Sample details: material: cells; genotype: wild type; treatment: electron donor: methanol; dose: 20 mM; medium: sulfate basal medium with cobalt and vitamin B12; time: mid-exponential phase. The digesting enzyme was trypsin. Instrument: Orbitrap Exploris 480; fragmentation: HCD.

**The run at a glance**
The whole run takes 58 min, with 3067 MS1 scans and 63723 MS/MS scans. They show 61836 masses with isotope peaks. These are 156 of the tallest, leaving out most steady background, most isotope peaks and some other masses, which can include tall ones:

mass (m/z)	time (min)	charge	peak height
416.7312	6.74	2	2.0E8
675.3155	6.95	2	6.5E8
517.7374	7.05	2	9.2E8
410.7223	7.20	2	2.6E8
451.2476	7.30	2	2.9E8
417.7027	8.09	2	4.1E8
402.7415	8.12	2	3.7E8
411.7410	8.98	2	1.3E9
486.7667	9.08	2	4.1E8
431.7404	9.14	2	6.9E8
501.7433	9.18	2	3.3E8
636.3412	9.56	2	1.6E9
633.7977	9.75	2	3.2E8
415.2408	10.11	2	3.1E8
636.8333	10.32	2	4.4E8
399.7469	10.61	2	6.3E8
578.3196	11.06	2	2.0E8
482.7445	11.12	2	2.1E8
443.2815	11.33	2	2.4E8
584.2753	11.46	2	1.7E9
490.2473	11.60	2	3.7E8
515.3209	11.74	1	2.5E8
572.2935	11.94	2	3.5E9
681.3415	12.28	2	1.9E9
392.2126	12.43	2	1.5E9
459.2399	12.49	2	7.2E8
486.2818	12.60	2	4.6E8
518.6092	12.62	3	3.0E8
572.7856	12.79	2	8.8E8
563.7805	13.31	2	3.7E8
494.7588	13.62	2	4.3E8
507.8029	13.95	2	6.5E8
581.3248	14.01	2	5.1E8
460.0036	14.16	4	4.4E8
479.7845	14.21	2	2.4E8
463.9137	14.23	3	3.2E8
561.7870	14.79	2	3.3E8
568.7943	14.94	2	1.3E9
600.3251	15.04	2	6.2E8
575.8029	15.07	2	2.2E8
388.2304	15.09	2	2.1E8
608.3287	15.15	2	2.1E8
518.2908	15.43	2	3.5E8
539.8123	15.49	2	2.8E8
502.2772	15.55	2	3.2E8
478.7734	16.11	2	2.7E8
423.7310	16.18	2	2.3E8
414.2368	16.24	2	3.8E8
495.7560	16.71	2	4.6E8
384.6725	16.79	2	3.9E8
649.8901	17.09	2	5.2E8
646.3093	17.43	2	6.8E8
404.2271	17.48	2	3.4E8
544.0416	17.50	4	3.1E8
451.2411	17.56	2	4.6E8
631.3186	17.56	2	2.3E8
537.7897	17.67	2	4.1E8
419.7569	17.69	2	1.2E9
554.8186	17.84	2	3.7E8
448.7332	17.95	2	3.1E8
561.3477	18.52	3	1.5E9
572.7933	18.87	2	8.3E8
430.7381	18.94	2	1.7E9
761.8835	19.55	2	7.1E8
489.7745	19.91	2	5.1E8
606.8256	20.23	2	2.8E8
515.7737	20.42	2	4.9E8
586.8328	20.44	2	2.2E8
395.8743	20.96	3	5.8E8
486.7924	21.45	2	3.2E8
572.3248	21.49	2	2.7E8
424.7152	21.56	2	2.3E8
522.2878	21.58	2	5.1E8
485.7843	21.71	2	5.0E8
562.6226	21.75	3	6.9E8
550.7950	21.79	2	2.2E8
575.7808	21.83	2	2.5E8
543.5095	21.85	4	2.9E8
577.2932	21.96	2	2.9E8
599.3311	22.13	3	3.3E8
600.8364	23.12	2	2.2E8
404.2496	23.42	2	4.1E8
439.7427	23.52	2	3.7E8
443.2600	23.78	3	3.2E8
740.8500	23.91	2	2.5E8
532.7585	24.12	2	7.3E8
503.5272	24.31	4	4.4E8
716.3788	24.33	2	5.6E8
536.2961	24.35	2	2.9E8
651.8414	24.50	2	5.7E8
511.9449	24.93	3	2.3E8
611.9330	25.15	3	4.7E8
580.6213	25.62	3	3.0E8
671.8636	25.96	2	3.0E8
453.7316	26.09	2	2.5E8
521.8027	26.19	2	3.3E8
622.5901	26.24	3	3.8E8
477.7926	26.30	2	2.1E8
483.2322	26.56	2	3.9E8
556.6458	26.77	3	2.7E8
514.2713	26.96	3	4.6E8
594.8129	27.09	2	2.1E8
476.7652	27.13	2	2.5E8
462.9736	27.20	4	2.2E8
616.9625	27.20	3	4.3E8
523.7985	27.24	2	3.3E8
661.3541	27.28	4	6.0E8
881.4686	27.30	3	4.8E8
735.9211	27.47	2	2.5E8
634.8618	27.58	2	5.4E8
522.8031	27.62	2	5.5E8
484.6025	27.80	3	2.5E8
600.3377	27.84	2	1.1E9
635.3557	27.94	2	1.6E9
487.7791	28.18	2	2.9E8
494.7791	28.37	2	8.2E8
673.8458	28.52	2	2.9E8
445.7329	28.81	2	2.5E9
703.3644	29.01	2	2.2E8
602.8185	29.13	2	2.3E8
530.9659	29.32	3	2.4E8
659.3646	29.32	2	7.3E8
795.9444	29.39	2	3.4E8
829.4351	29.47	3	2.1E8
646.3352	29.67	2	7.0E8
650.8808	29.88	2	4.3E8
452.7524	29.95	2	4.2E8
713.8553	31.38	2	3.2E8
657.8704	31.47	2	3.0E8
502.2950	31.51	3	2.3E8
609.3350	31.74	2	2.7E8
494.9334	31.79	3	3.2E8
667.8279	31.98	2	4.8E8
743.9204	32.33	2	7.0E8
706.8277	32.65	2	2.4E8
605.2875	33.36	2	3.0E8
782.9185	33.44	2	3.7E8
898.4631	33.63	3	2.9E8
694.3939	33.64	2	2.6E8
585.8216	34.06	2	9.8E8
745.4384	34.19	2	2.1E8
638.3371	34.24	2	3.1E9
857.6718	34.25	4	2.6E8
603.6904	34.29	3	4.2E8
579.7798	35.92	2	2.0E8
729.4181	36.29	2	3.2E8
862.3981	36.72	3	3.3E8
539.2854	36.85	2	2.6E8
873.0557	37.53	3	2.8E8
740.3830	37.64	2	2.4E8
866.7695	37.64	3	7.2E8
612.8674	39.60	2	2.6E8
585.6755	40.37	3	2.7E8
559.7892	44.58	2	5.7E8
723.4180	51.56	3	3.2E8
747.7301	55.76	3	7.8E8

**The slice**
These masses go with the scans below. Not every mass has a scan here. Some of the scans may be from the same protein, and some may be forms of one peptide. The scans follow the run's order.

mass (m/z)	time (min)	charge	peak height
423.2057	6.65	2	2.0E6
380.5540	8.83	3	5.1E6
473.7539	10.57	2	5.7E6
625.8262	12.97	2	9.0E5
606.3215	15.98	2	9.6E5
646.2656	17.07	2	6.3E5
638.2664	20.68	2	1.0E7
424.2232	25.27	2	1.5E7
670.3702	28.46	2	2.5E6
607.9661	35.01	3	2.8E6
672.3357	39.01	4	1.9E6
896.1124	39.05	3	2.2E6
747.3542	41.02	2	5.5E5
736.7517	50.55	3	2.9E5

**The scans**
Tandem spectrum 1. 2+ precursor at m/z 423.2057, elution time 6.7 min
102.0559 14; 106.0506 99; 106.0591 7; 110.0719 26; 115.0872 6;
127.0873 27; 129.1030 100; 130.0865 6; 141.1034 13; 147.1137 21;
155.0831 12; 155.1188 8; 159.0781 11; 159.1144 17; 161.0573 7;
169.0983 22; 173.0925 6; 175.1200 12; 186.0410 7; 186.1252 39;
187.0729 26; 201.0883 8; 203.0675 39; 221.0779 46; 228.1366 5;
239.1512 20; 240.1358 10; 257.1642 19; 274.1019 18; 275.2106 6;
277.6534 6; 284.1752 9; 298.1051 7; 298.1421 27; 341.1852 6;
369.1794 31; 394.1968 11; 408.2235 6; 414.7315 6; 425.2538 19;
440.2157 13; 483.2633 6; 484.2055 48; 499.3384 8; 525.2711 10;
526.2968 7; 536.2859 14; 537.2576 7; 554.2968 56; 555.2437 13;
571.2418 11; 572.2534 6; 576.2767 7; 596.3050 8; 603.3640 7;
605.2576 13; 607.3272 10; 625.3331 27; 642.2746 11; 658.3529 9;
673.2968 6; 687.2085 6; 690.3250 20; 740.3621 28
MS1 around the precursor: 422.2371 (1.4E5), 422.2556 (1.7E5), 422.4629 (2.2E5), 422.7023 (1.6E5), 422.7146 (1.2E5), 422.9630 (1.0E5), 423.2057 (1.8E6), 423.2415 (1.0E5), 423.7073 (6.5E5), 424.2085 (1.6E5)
Call: GKAPAEADS - confident, 99%
Protein: DUF169 domain-containing protein (C3Y92_03800, A0A4P6HJ04, Solidesulfovibrio carbinolicus)
Peak labels: E immonium = 102.0559, y1 = 106.0506, int(AD-CO) = 159.0781, b2-NH3 = 169.0983, int(AE-CO) = 173.0925, b2 = 186.1252, int(AD) = 187.0729, int(AE) = 201.0883, y2-H2O = 203.0675, y2 = 221.0779, b3-H2O = 239.1512, b3-NH3 = 240.1358, b3 = 257.1642, y3-H2O = 274.1019, b6++ = 277.6534, int(PAE) = 298.1421, int(APAE) = 369.1794, b5-NH3 = 408.2235, b5 = 425.2538, int(PAEAD) = 484.2055, b6-H2O = 536.2859, b6 = 554.2968, y6-H2O = 571.2418, b7-H2O = 607.3272, b7 = 625.3331, y7-H2O = 642.2746, b8 = 740.3621

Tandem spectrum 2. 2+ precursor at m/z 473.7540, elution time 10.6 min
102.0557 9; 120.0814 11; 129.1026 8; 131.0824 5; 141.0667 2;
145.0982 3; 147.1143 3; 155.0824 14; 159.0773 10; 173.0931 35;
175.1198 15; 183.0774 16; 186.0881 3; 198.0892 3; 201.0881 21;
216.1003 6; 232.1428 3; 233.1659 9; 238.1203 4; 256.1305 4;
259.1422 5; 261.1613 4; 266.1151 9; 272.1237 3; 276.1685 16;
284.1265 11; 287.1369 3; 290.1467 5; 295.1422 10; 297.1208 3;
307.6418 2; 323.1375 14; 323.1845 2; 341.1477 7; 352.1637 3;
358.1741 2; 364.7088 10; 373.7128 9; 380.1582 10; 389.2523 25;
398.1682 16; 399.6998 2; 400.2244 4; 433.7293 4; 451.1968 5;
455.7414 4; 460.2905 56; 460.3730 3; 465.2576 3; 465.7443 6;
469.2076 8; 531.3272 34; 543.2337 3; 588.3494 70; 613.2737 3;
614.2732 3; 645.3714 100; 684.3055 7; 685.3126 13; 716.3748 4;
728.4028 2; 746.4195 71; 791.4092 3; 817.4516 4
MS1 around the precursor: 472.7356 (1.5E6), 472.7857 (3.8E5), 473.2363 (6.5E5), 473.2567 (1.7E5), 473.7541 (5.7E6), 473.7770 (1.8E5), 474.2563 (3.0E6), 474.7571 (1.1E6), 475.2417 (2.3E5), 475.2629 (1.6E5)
Call: EATGGAALTR - confident, 99%
Protein: DUF169 domain-containing protein (C3Y92_03800, A0A4P6HJ04, Solidesulfovibrio carbinolicus)
Peak labels: a1 = 102.0557, int(TG-CO) = 131.0824, int(TG-H2O) = 141.0667, int(TG) = 159.0773, a2 = 173.0931, y1 = 175.1198, b2-H2O = 183.0774, int(GGA) = 186.0881, int(TGG-H2O) = 198.0892, b2 = 201.0881, int(TGG) = 216.1003, y2-NH3 = 259.1422, y2 = 276.1685, b3-H2O = 284.1265, int(ATGG) = 287.1369, b4-H2O = 341.1477, y8-H2O++ = 364.7088, y8++ = 373.7128, y3 = 389.2523, b5-H2O = 398.1682, y9-H2O++ = 400.2244, y4 = 460.2905, b6-H2O = 469.2076, y5 = 531.3272, y6 = 588.3494, y7 = 645.3714, y8-H2O = 728.4028, y8 = 746.4195, y9 = 817.4516

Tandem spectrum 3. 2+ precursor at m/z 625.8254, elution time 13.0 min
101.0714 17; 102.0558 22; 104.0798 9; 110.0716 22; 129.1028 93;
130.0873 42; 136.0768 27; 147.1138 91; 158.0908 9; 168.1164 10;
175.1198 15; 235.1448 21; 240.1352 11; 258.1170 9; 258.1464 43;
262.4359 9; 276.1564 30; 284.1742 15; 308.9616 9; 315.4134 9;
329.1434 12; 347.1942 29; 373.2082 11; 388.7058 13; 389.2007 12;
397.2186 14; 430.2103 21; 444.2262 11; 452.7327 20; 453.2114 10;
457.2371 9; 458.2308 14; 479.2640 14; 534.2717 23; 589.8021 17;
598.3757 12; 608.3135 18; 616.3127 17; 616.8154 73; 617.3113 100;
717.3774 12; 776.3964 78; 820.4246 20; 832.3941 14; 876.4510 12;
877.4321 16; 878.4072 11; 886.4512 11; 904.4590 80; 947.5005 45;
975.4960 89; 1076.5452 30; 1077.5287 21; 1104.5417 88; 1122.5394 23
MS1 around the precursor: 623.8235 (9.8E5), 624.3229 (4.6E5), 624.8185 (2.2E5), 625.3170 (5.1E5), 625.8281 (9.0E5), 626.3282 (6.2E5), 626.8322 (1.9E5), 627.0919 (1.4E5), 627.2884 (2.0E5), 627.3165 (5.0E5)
Call: YVRDLEQAEK - confident, 99%
Protein: DUF169 domain-containing protein (C3Y92_03800, A0A4P6HJ04, Solidesulfovibrio carbinolicus)
Peak labels: Q immonium = 101.0714, E immonium = 102.0558, y1-H2O = 129.1028, y1-NH3 = 130.0873, Y immonium = 136.0768, y1 = 147.1138, a2 = 235.1448, y2-H2O = 258.1464, y2 = 276.1564, y3 = 347.1942, b6++ = 388.7058, b7-NH3++ = 444.2262, b7++ = 452.7327, y4-H2O = 457.2371, y4-NH3 = 458.2308, b4 = 534.2717, prec-H2O++ = 616.8154, prec-NH3++ = 617.3113, y6 = 717.3774, b6 = 776.3964, b7-H2O = 886.4512, b7 = 904.4590, a8 = 947.5005, b8 = 975.4960, a9 = 1076.5452, b9 = 1104.5417

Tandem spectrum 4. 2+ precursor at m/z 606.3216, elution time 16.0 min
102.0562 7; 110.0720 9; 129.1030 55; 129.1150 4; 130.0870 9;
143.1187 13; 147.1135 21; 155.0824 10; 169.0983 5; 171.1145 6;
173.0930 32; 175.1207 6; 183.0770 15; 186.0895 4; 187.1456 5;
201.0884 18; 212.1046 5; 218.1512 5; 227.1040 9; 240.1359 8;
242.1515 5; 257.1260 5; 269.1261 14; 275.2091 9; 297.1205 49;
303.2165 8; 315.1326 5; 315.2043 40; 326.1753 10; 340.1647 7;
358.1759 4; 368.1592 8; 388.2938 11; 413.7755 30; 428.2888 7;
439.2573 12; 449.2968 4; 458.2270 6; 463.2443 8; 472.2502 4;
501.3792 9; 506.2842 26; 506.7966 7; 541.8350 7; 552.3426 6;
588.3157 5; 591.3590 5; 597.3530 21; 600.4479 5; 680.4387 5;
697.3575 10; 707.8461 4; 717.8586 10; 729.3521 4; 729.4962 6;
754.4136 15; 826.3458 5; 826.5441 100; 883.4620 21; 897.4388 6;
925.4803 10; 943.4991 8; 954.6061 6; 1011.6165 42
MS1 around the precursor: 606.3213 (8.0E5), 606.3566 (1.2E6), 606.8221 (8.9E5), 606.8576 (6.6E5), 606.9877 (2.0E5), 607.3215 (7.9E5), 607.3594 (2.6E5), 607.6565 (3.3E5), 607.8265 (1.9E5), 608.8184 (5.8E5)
Call: AEKEYYLPAK - confident, 99%
Protein: DUF169 domain-containing protein (C3Y92_03800, A0A4P6HJ04, Solidesulfovibrio carbinolicus)
Peak labels: E immonium = 102.0562, y1-H2O = 129.1030, y1-NH3 = 130.0870, y1 = 147.1135, a2 = 173.0930, b2-H2O = 183.0770, b2 = 201.0884, y2 = 218.1512, y3 = 315.2043, y4 = 428.2888, b4 = 458.2270, y8++ = 506.2842, y5 = 591.3590, y6 = 754.4136, y7 = 883.4620, b7 = 897.4388
Probably co-isolated: EAGGAPEVILKK [z=2] - y2 = 275.2091, b4 = 315.1326, y3 = 388.2938, y4 = 501.3792, y5 = 600.4479, y7 = 826.5441, y9 = 954.6061

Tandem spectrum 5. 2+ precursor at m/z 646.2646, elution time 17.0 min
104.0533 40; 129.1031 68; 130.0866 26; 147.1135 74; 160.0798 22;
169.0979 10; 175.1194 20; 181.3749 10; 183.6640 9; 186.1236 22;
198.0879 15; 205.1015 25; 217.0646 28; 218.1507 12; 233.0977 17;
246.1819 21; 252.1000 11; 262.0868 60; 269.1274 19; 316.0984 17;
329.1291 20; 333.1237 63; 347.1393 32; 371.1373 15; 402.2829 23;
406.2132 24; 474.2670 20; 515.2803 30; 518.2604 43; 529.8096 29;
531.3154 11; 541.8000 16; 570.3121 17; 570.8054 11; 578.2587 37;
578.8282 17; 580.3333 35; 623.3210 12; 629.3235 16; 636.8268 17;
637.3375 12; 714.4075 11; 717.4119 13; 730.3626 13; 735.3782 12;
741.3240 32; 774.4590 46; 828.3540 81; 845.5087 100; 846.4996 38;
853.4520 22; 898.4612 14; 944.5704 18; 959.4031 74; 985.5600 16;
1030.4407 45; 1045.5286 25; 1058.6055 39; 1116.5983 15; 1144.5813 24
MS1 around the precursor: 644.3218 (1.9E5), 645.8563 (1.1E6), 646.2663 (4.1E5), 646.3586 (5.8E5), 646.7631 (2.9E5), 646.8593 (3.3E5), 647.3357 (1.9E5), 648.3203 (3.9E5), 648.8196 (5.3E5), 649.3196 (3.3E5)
Call: M[+15.9949]NAMSYGDMQK - confident, 99%
Protein: DUF169 domain-containing protein (C3Y92_03800, A0A4P6HJ04, Solidesulfovibrio carbinolicus)
Peak labels: M immonium = 104.0533, y1-H2O = 129.1031, y1-NH3 = 130.0866, y1 = 147.1135, b2-CH4SO = 198.0879, b2 = 262.0868, b3-CH4SO = 269.1274, b3-NH3 = 316.0984, b3 = 333.1237, y3 = 406.2132, y5 = 578.2587, y6 = 741.3240, y7 = 828.3540, y8 = 959.4031, y9 = 1030.4407
Probably co-isolated: MTNVAGRPAFVK [z=2] - b2 = 233.0977, y2 = 246.1819, b3 = 347.1393, y7 = 774.4590, b9 = 898.4612, y9 = 944.5704, b10 = 1045.5286

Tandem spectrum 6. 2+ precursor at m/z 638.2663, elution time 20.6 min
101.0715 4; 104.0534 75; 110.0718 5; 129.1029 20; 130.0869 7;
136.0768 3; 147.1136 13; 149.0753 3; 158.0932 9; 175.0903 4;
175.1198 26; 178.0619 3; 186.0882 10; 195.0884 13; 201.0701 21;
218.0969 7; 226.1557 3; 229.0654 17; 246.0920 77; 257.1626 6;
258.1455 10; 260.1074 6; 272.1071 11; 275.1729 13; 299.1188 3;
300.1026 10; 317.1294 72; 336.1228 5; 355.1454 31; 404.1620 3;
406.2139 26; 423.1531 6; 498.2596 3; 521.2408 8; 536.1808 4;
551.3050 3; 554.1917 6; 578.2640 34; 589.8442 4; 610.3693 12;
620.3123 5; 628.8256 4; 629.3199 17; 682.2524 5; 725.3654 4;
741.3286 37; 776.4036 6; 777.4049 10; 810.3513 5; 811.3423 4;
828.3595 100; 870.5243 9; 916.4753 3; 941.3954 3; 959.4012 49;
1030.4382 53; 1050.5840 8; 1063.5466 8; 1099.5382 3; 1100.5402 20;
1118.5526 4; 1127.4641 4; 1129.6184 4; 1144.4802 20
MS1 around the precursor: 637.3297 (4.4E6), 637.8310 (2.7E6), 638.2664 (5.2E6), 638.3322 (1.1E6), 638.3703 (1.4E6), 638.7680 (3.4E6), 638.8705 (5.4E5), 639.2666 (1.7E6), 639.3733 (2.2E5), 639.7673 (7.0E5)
Relative to scan 5, this peptide measures about 16.00 Da lighter. The peaks in common include scan 5's y1, y3, y5, y6, y7, y8 and y9. Moved by the same mass: that scan's b2 to 246.0920, b3 to 317.1294.
Call: MNAMSYGDMQK - confident, 99%
Protein: DUF169 domain-containing protein (C3Y92_03800, A0A4P6HJ04, Solidesulfovibrio carbinolicus)
Peak labels: Q immonium = 101.0715, M immonium = 104.0534, y1-H2O = 129.1029, y1-NH3 = 130.0869, Y immonium = 136.0768, y1 = 147.1136, int(NA-CO) = 158.0932, int(NA) = 186.0882, a2 = 218.0969, b2-NH3 = 229.0654, b2 = 246.0920, y2-H2O = 257.1626, y2-NH3 = 258.1455, int(MQ) = 260.1074, y2 = 275.1729, b3-H2O = 299.1188, b3-NH3 = 300.1026, b3 = 317.1294, int(YGD) = 336.1228, int(NAMS) = 404.1620, y3 = 406.2139, int(SYGD) = 423.1531, y4 = 521.2408, y5 = 578.2640, y6 = 741.3286, y7-H2O = 810.3513, y7 = 828.3595, y8-H2O = 941.3954, y8 = 959.4012, y9 = 1030.4382, y10-NH3 = 1127.4641, y10 = 1144.4802

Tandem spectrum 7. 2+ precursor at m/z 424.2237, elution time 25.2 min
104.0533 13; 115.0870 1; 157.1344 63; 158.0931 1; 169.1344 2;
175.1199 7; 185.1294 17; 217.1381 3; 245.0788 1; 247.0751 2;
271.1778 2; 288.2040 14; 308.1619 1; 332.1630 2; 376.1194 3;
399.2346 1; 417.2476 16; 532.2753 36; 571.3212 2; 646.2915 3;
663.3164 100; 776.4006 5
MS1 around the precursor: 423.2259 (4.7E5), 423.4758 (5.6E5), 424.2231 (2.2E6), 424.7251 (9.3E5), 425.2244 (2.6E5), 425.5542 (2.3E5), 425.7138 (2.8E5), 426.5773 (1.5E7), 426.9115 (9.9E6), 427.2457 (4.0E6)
Call: ALMDELR - confident, 99%
Protein: DUF169 domain-containing protein (C3Y92_03800, A0A4P6HJ04, Solidesulfovibrio carbinolicus)
Peak labels: M immonium = 104.0533, a2 = 157.1344, y1-NH3 = 158.0931, y1 = 175.1199, b2 = 185.1294, int(DE) = 245.0788, int(MD) = 247.0751, y2-NH3 = 271.1778, y2 = 288.2040, y5++ = 332.1630, int(MDE) = 376.1194, y3-H2O = 399.2346, y3 = 417.2476, y4 = 532.2753, y5-NH3 = 646.2915, y5 = 663.3164, y6 = 776.4006

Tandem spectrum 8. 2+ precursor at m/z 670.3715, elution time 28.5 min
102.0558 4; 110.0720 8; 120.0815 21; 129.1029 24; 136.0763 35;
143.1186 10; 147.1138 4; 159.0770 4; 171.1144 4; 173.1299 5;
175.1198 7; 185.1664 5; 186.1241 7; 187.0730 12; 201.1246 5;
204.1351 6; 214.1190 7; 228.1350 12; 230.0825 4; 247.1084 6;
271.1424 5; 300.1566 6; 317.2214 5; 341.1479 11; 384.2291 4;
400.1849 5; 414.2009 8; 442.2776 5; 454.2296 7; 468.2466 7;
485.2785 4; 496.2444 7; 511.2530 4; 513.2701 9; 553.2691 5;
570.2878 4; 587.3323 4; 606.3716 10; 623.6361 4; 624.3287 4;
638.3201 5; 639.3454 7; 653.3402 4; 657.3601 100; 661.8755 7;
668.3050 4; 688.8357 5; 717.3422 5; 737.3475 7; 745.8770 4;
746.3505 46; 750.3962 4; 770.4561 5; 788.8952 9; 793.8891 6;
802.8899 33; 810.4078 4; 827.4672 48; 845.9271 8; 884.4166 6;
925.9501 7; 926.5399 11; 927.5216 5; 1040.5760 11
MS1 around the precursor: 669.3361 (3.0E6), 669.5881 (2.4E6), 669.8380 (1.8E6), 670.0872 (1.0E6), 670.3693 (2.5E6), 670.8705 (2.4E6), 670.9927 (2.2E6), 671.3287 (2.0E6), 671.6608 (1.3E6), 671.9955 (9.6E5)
Call: GEINVGIPGADIGK - confident, 99%
Protein: DUF169 domain-containing protein (C3Y92_03800, A0A4P6HJ04, Solidesulfovibrio carbinolicus)
Peak labels: E immonium = 102.0558, y1-H2O = 129.1029, y1 = 147.1138, a2 = 159.0770, y2-H2O = 186.1241, b2 = 187.0730, y2 = 204.1351, int(NVG) = 271.1424, b3 = 300.1566, y3 = 317.2214, int(PGAD) = 341.1479, int(INVG) = 384.2291, b4 = 414.2009, int(PGADI) = 454.2296, y5-H2O = 485.2785, b5-NH3 = 496.2444, int(PGADIG) = 511.2530, b5 = 513.2701, b6-NH3 = 553.2691, b6 = 570.2878, y7-H2O = 639.3454, y7 = 657.3601, y9 = 827.4672, y10 = 926.5399, y11 = 1040.5760

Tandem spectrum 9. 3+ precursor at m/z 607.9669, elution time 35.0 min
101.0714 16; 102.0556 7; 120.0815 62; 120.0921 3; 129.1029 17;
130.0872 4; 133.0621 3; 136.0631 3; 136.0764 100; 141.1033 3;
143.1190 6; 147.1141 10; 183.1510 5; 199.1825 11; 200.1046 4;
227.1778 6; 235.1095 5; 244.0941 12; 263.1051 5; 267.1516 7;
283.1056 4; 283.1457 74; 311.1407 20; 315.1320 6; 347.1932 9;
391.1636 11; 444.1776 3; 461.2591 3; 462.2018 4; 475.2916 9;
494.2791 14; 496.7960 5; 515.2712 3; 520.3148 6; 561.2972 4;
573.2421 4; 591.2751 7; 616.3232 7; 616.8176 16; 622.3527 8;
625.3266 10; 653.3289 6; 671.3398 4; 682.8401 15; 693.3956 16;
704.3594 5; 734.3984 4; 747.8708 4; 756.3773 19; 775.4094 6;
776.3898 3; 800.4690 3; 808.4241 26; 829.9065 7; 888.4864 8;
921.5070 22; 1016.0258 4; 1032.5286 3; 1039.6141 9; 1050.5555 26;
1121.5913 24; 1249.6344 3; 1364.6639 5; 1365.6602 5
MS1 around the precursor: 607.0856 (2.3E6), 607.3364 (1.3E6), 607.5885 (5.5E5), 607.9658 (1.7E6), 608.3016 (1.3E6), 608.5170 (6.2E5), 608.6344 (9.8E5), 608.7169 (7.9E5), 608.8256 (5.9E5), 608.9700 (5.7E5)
Call: YFFDQAELDAFKAEK - confident, 99%
Protein: DUF169 domain-containing protein (C3Y92_03800, A0A4P6HJ04, Solidesulfovibrio carbinolicus)
Peak labels: Q immonium = 101.0714, E immonium = 102.0556, F immonium = 120.0815, y1-H2O = 129.1029, y1-NH3 = 130.0872, Y immonium = 136.0764, y1 = 147.1141, int(QA) = 200.1046, int(FD-CO) = 235.1095, int(DQ) = 244.0941, int(FD) = 263.1051, a2 = 283.1457, b2 = 311.1407, int(DQA) = 315.1320, y3 = 347.1932, int(FDQ) = 391.1636, int(DQAE) = 444.1776, y8++ = 461.2591, int(FDQA) = 462.2018, y4 = 475.2916, y10++ = 561.2972, b4 = 573.2421, y11-H2O++ = 616.3232, y11-NH3++ = 616.8176, y5 = 622.3527, y11++ = 625.3266, y12++ = 682.8401, y6 = 693.3956, y13-NH3++ = 747.8708, y13++ = 756.3773, y7 = 808.4241, y14++ = 829.9065, y8 = 921.5070, y9-H2O = 1032.5286, y9 = 1050.5555, y10 = 1121.5913, y11 = 1249.6344, y12 = 1364.6639, y12 isotope = 1365.6602

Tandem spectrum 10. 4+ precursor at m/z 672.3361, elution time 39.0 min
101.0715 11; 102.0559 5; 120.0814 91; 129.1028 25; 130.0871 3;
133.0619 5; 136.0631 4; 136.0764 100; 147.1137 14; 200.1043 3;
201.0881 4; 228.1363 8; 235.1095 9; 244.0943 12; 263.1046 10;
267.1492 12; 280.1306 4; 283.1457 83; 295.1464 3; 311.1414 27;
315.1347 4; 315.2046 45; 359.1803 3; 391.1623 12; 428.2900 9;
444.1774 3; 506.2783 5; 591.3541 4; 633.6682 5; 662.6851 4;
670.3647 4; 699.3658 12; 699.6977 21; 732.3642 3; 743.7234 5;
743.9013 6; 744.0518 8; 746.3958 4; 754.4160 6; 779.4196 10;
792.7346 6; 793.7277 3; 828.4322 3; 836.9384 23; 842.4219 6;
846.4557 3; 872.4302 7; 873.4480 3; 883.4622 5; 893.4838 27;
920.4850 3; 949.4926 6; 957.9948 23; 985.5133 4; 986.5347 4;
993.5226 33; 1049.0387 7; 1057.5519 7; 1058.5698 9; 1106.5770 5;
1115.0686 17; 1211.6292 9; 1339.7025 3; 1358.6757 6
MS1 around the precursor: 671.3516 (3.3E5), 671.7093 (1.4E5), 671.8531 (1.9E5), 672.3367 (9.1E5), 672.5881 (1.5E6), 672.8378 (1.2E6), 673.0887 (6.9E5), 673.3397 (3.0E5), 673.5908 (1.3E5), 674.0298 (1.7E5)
Compared with scan 9, this peptide measures about 864.44 Da heavier. Shared peaks include that scan's b2 and y1. Moved by the same mass, divided by the ion's charge: scan 9's y3 to 1211.6292 (y10 here), y8++ to 893.4838 (y15++ here), y10++ to 993.5226 (y17++ here), y11++ to 1057.5519 (y18++ here), y12++ to 1115.0686 (y19++ here).
Call: YFFDQAELDAFKAEKEYYLPAK - confident, 99%
Protein: DUF169 domain-containing protein (C3Y92_03800, A0A4P6HJ04, Solidesulfovibrio carbinolicus)
Peak labels: Q immonium = 101.0715, E immonium = 102.0559, F immonium = 120.0814, y1-H2O = 129.1028, y1-NH3 = 130.0871, Y immonium = 136.0764, y1 = 147.1137, int(QA) = 200.1043, int(AE) = 201.0881, int(FD-CO) = 235.1095, int(DQ) = 244.0943, int(FD) = 263.1046, int(FF-CO) = 267.1492, a2 = 283.1457, int(FF) = 295.1464, b2 = 311.1414, int(DQA) = 315.1347, y3 = 315.2046, int(FDQ) = 391.1623, y4 = 428.2900, int(DQAE) = 444.1774, y8++ = 506.2783, y5 = 591.3541, y17+++ = 662.6851, y11++ = 670.3647, y19+++ = 743.7234, y12++ = 743.9013, y19+++ isotope = 744.0518, y6 = 754.4160, y13++ = 779.4196, y20+++ = 792.7346, y14-NH3++ = 828.4322, y14++ = 836.9384, y7 = 883.4622, y15++ = 893.4838, y16-NH3++ = 949.4926, y16++ = 957.9948, y17++ = 993.5226, y18-NH3++ = 1049.0387, y18++ = 1057.5519, y19++ = 1115.0686, y10 = 1211.6292

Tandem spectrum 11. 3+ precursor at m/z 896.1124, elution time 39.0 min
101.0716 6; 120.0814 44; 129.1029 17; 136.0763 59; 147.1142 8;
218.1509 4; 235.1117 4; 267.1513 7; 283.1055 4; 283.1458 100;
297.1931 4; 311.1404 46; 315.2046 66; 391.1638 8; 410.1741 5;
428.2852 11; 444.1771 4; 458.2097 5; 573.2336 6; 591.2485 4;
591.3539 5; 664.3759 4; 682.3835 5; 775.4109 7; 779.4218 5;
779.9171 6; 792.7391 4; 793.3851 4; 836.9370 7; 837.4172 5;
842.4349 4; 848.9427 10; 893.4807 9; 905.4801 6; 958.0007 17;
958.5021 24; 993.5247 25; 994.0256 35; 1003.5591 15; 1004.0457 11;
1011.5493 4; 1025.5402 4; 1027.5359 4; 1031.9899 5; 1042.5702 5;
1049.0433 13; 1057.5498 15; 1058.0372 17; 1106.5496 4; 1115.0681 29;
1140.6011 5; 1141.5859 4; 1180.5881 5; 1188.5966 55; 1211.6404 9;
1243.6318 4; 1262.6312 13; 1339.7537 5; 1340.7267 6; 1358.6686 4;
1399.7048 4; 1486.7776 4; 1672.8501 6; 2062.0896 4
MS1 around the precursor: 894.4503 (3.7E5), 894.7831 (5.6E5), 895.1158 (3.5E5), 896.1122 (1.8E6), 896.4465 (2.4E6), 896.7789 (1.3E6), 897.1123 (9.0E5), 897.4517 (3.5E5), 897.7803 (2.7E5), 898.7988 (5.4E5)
The same neutral mass as scan 10, in a different charge state and at about the same time. Recurring here: scan 10's y13++, y14++, y15++, y16++, y17++, y18++, y19++ and y20+++.
Call: YFFDQAELDAFKAEKEYYLPAK - confident, 99%
Protein: DUF169 domain-containing protein (C3Y92_03800, A0A4P6HJ04, Solidesulfovibrio carbinolicus)
Peak labels: Q immonium = 101.0716, F immonium = 120.0814, y1-H2O = 129.1029, Y immonium = 136.0763, y1 = 147.1142, y2 = 218.1509, a2 = 283.1458, y3-H2O = 297.1931, b2 = 311.1404, y3 = 315.2046, int(FDQ) = 391.1638, int(FFD) = 410.1741, y4 = 428.2852, int(DQAE) = 444.1771, b3 = 458.2097, b4 = 573.2336, y5 = 591.3539, y13++ = 779.4218, y13++ isotope = 779.9171, y20+++ = 792.7391, y14++ = 836.9370, y15++ = 893.4807, y16++ = 958.0007, y16++ isotope = 958.5021, y17++ = 993.5247, y17++ isotope = 994.0256, y8 = 1011.5493, y18-NH3++ = 1049.0433, y18++ = 1057.5498, y19-NH3++ = 1106.5496, y19++ = 1115.0681, y9 = 1140.6011, y20++ = 1188.5966, y10 = 1211.6404, y14 = 1672.8501

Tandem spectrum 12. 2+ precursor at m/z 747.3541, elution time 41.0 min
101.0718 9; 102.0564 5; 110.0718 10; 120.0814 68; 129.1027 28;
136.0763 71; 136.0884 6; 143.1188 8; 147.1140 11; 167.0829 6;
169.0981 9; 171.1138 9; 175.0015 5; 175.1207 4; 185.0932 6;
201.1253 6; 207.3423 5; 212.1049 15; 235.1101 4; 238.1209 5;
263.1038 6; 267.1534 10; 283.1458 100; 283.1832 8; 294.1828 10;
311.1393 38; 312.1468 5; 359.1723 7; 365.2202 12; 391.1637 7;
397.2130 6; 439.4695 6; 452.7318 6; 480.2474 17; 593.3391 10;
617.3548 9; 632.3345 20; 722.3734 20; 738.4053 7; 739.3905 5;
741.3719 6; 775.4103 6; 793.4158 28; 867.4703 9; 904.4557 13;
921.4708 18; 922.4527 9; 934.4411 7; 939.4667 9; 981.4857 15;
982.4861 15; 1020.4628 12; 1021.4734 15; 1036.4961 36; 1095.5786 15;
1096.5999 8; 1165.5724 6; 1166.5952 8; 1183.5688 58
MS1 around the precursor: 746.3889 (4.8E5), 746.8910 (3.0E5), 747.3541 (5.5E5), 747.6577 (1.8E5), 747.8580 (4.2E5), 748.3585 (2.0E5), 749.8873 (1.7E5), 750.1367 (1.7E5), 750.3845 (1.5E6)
Relative to scan 9, the neutral mass is about 328.19 Da lighter. The peaks in common include scan 9's b2 and y1. Shifted by that mass, divided by the ion's charge: that scan's y6 to 365.2202 (y3 here), y7 to 480.2474 (y4 here), y9 to 722.3734 (y6 here), y10 to 793.4158 (y7 here), y10++ to 397.2130 (y7++ here).
Call: YFFDQAELDAFK - confident, 99%
Protein: DUF169 domain-containing protein (C3Y92_03800, A0A4P6HJ04, Solidesulfovibrio carbinolicus)
Peak labels: Q immonium = 101.0718, E immonium = 102.0564, F immonium = 120.0814, y1-H2O = 129.1027, Y immonium = 136.0763, y1 = 147.1140, int(FD-CO) = 235.1101, int(FD) = 263.1038, a2 = 283.1458, y2 = 294.1828, b2 = 311.1393, y3 = 365.2202, int(FDQ) = 391.1637, y7++ = 397.2130, y8-NH3++ = 452.7318, y4 = 480.2474, y5 = 593.3391, y6 = 722.3734, y7-H2O = 775.4103, y7 = 793.4158, y8-NH3 = 904.4557, y8 = 921.4708, y9 = 1036.4961, y10-H2O = 1165.5724, y10 = 1183.5688

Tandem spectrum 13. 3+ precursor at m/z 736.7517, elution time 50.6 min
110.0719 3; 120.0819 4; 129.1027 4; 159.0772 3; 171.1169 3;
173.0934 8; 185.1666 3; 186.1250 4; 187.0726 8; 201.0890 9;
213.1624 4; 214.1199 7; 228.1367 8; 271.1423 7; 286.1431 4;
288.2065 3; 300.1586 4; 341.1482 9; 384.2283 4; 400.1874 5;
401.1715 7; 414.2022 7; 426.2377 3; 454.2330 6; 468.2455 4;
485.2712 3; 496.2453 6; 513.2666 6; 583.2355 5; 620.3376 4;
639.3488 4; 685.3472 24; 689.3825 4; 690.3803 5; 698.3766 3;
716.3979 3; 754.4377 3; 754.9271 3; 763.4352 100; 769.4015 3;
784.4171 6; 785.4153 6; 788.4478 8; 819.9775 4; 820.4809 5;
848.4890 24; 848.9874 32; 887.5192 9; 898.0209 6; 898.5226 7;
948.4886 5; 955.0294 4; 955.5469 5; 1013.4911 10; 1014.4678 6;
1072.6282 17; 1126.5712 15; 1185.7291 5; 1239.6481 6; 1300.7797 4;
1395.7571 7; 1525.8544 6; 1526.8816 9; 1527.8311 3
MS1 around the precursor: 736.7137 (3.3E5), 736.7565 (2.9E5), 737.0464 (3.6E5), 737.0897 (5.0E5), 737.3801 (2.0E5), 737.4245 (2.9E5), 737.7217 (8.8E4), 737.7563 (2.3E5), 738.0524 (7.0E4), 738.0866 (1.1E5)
Compared with scan 8, this peptide measures about 868.50 Da heavier. Recurring here: that scan's b2, b3, b4 and b5. Moved by the same mass: that scan's y2 to 1072.6282 (y10 here), y3 to 1185.7291 (y11 here), y7 to 1525.8544 (y15 here).
Call: GEINVGIPGADIGKVVAQLMAR - confident, 99%
Protein: DUF169 domain-containing protein (C3Y92_03800, A0A4P6HJ04, Solidesulfovibrio carbinolicus)
Peak labels: a2 = 159.0772, int(GK) = 186.1250, b2 = 187.0726, int(NV) = 214.1199, int(IN) = 228.1367, int(NVG) = 271.1423, int(DIG) = 286.1431, b3 = 300.1586, int(PGAD) = 341.1482, int(INVG) = 384.2283, b4 = 414.2022, int(PGADI) = 454.2330, b5-NH3 = 496.2453, b5 = 513.2666, y6 = 689.3825, y15-H2O++ = 754.4377, y15-NH3++ = 754.9271, y15++ = 763.4352, y7 = 788.4478, y16++ = 819.9775, y16++ isotope = 820.4809, y17++ = 848.4890, y17++ isotope = 848.9874, y8 = 887.5192, y18++ = 898.0209, y18++ isotope = 898.5226, y19++ = 955.0294, y10 = 1072.6282, y11 = 1185.7291, y15 = 1525.8544
Probably co-isolated: EALGDDLVGVILNDVPEHFR [z=3] - b2 = 201.0890, y5 = 685.3472, y6 = 784.4171, y8 = 1013.4911, y9 = 1126.5712

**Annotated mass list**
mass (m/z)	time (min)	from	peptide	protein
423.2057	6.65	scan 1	GKAPAEADS	DUF169 domain-containing protein (A0A4P6HJ04)
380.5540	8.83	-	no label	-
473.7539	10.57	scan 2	EATGGAALTR	DUF169 domain-containing protein (A0A4P6HJ04)
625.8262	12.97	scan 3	YVRDLEQAEK	DUF169 domain-containing protein (A0A4P6HJ04)
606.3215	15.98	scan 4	AEKEYYLPAK	DUF169 domain-containing protein (A0A4P6HJ04)
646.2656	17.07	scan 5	M[+15.9949]NAMSYGDMQK	DUF169 domain-containing protein (A0A4P6HJ04)
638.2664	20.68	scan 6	MNAMSYGDMQK	DUF169 domain-containing protein (A0A4P6HJ04)
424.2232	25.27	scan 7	ALMDELR	DUF169 domain-containing protein (A0A4P6HJ04)
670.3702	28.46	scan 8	GEINVGIPGADIGK	DUF169 domain-containing protein (A0A4P6HJ04)
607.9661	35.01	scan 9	YFFDQAELDAFKAEK	DUF169 domain-containing protein (A0A4P6HJ04)
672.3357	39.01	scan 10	YFFDQAELDAFKAEKEYYLPAK	DUF169 domain-containing protein (A0A4P6HJ04)
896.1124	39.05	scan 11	YFFDQAELDAFKAEKEYYLPAK	DUF169 domain-containing protein (A0A4P6HJ04)
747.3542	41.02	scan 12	YFFDQAELDAFK	DUF169 domain-containing protein (A0A4P6HJ04)
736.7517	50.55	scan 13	GEINVGIPGADIGKVVAQLMAR	DUF169 domain-containing protein (A0A4P6HJ04)

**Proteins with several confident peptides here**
- Scans 1, 2, 3, 4, 5, 6, 7, 8, 9, 10, 11, 12 and 13: 11 peptides of DUF169 domain-containing protein (C3Y92_03800, A0A4P6HJ04, Solidesulfovibrio carbinolicus). These scans cover residues 1-18, 28-49, 99-108, 204-225, 227-236 and 258-266 of its 266 residues.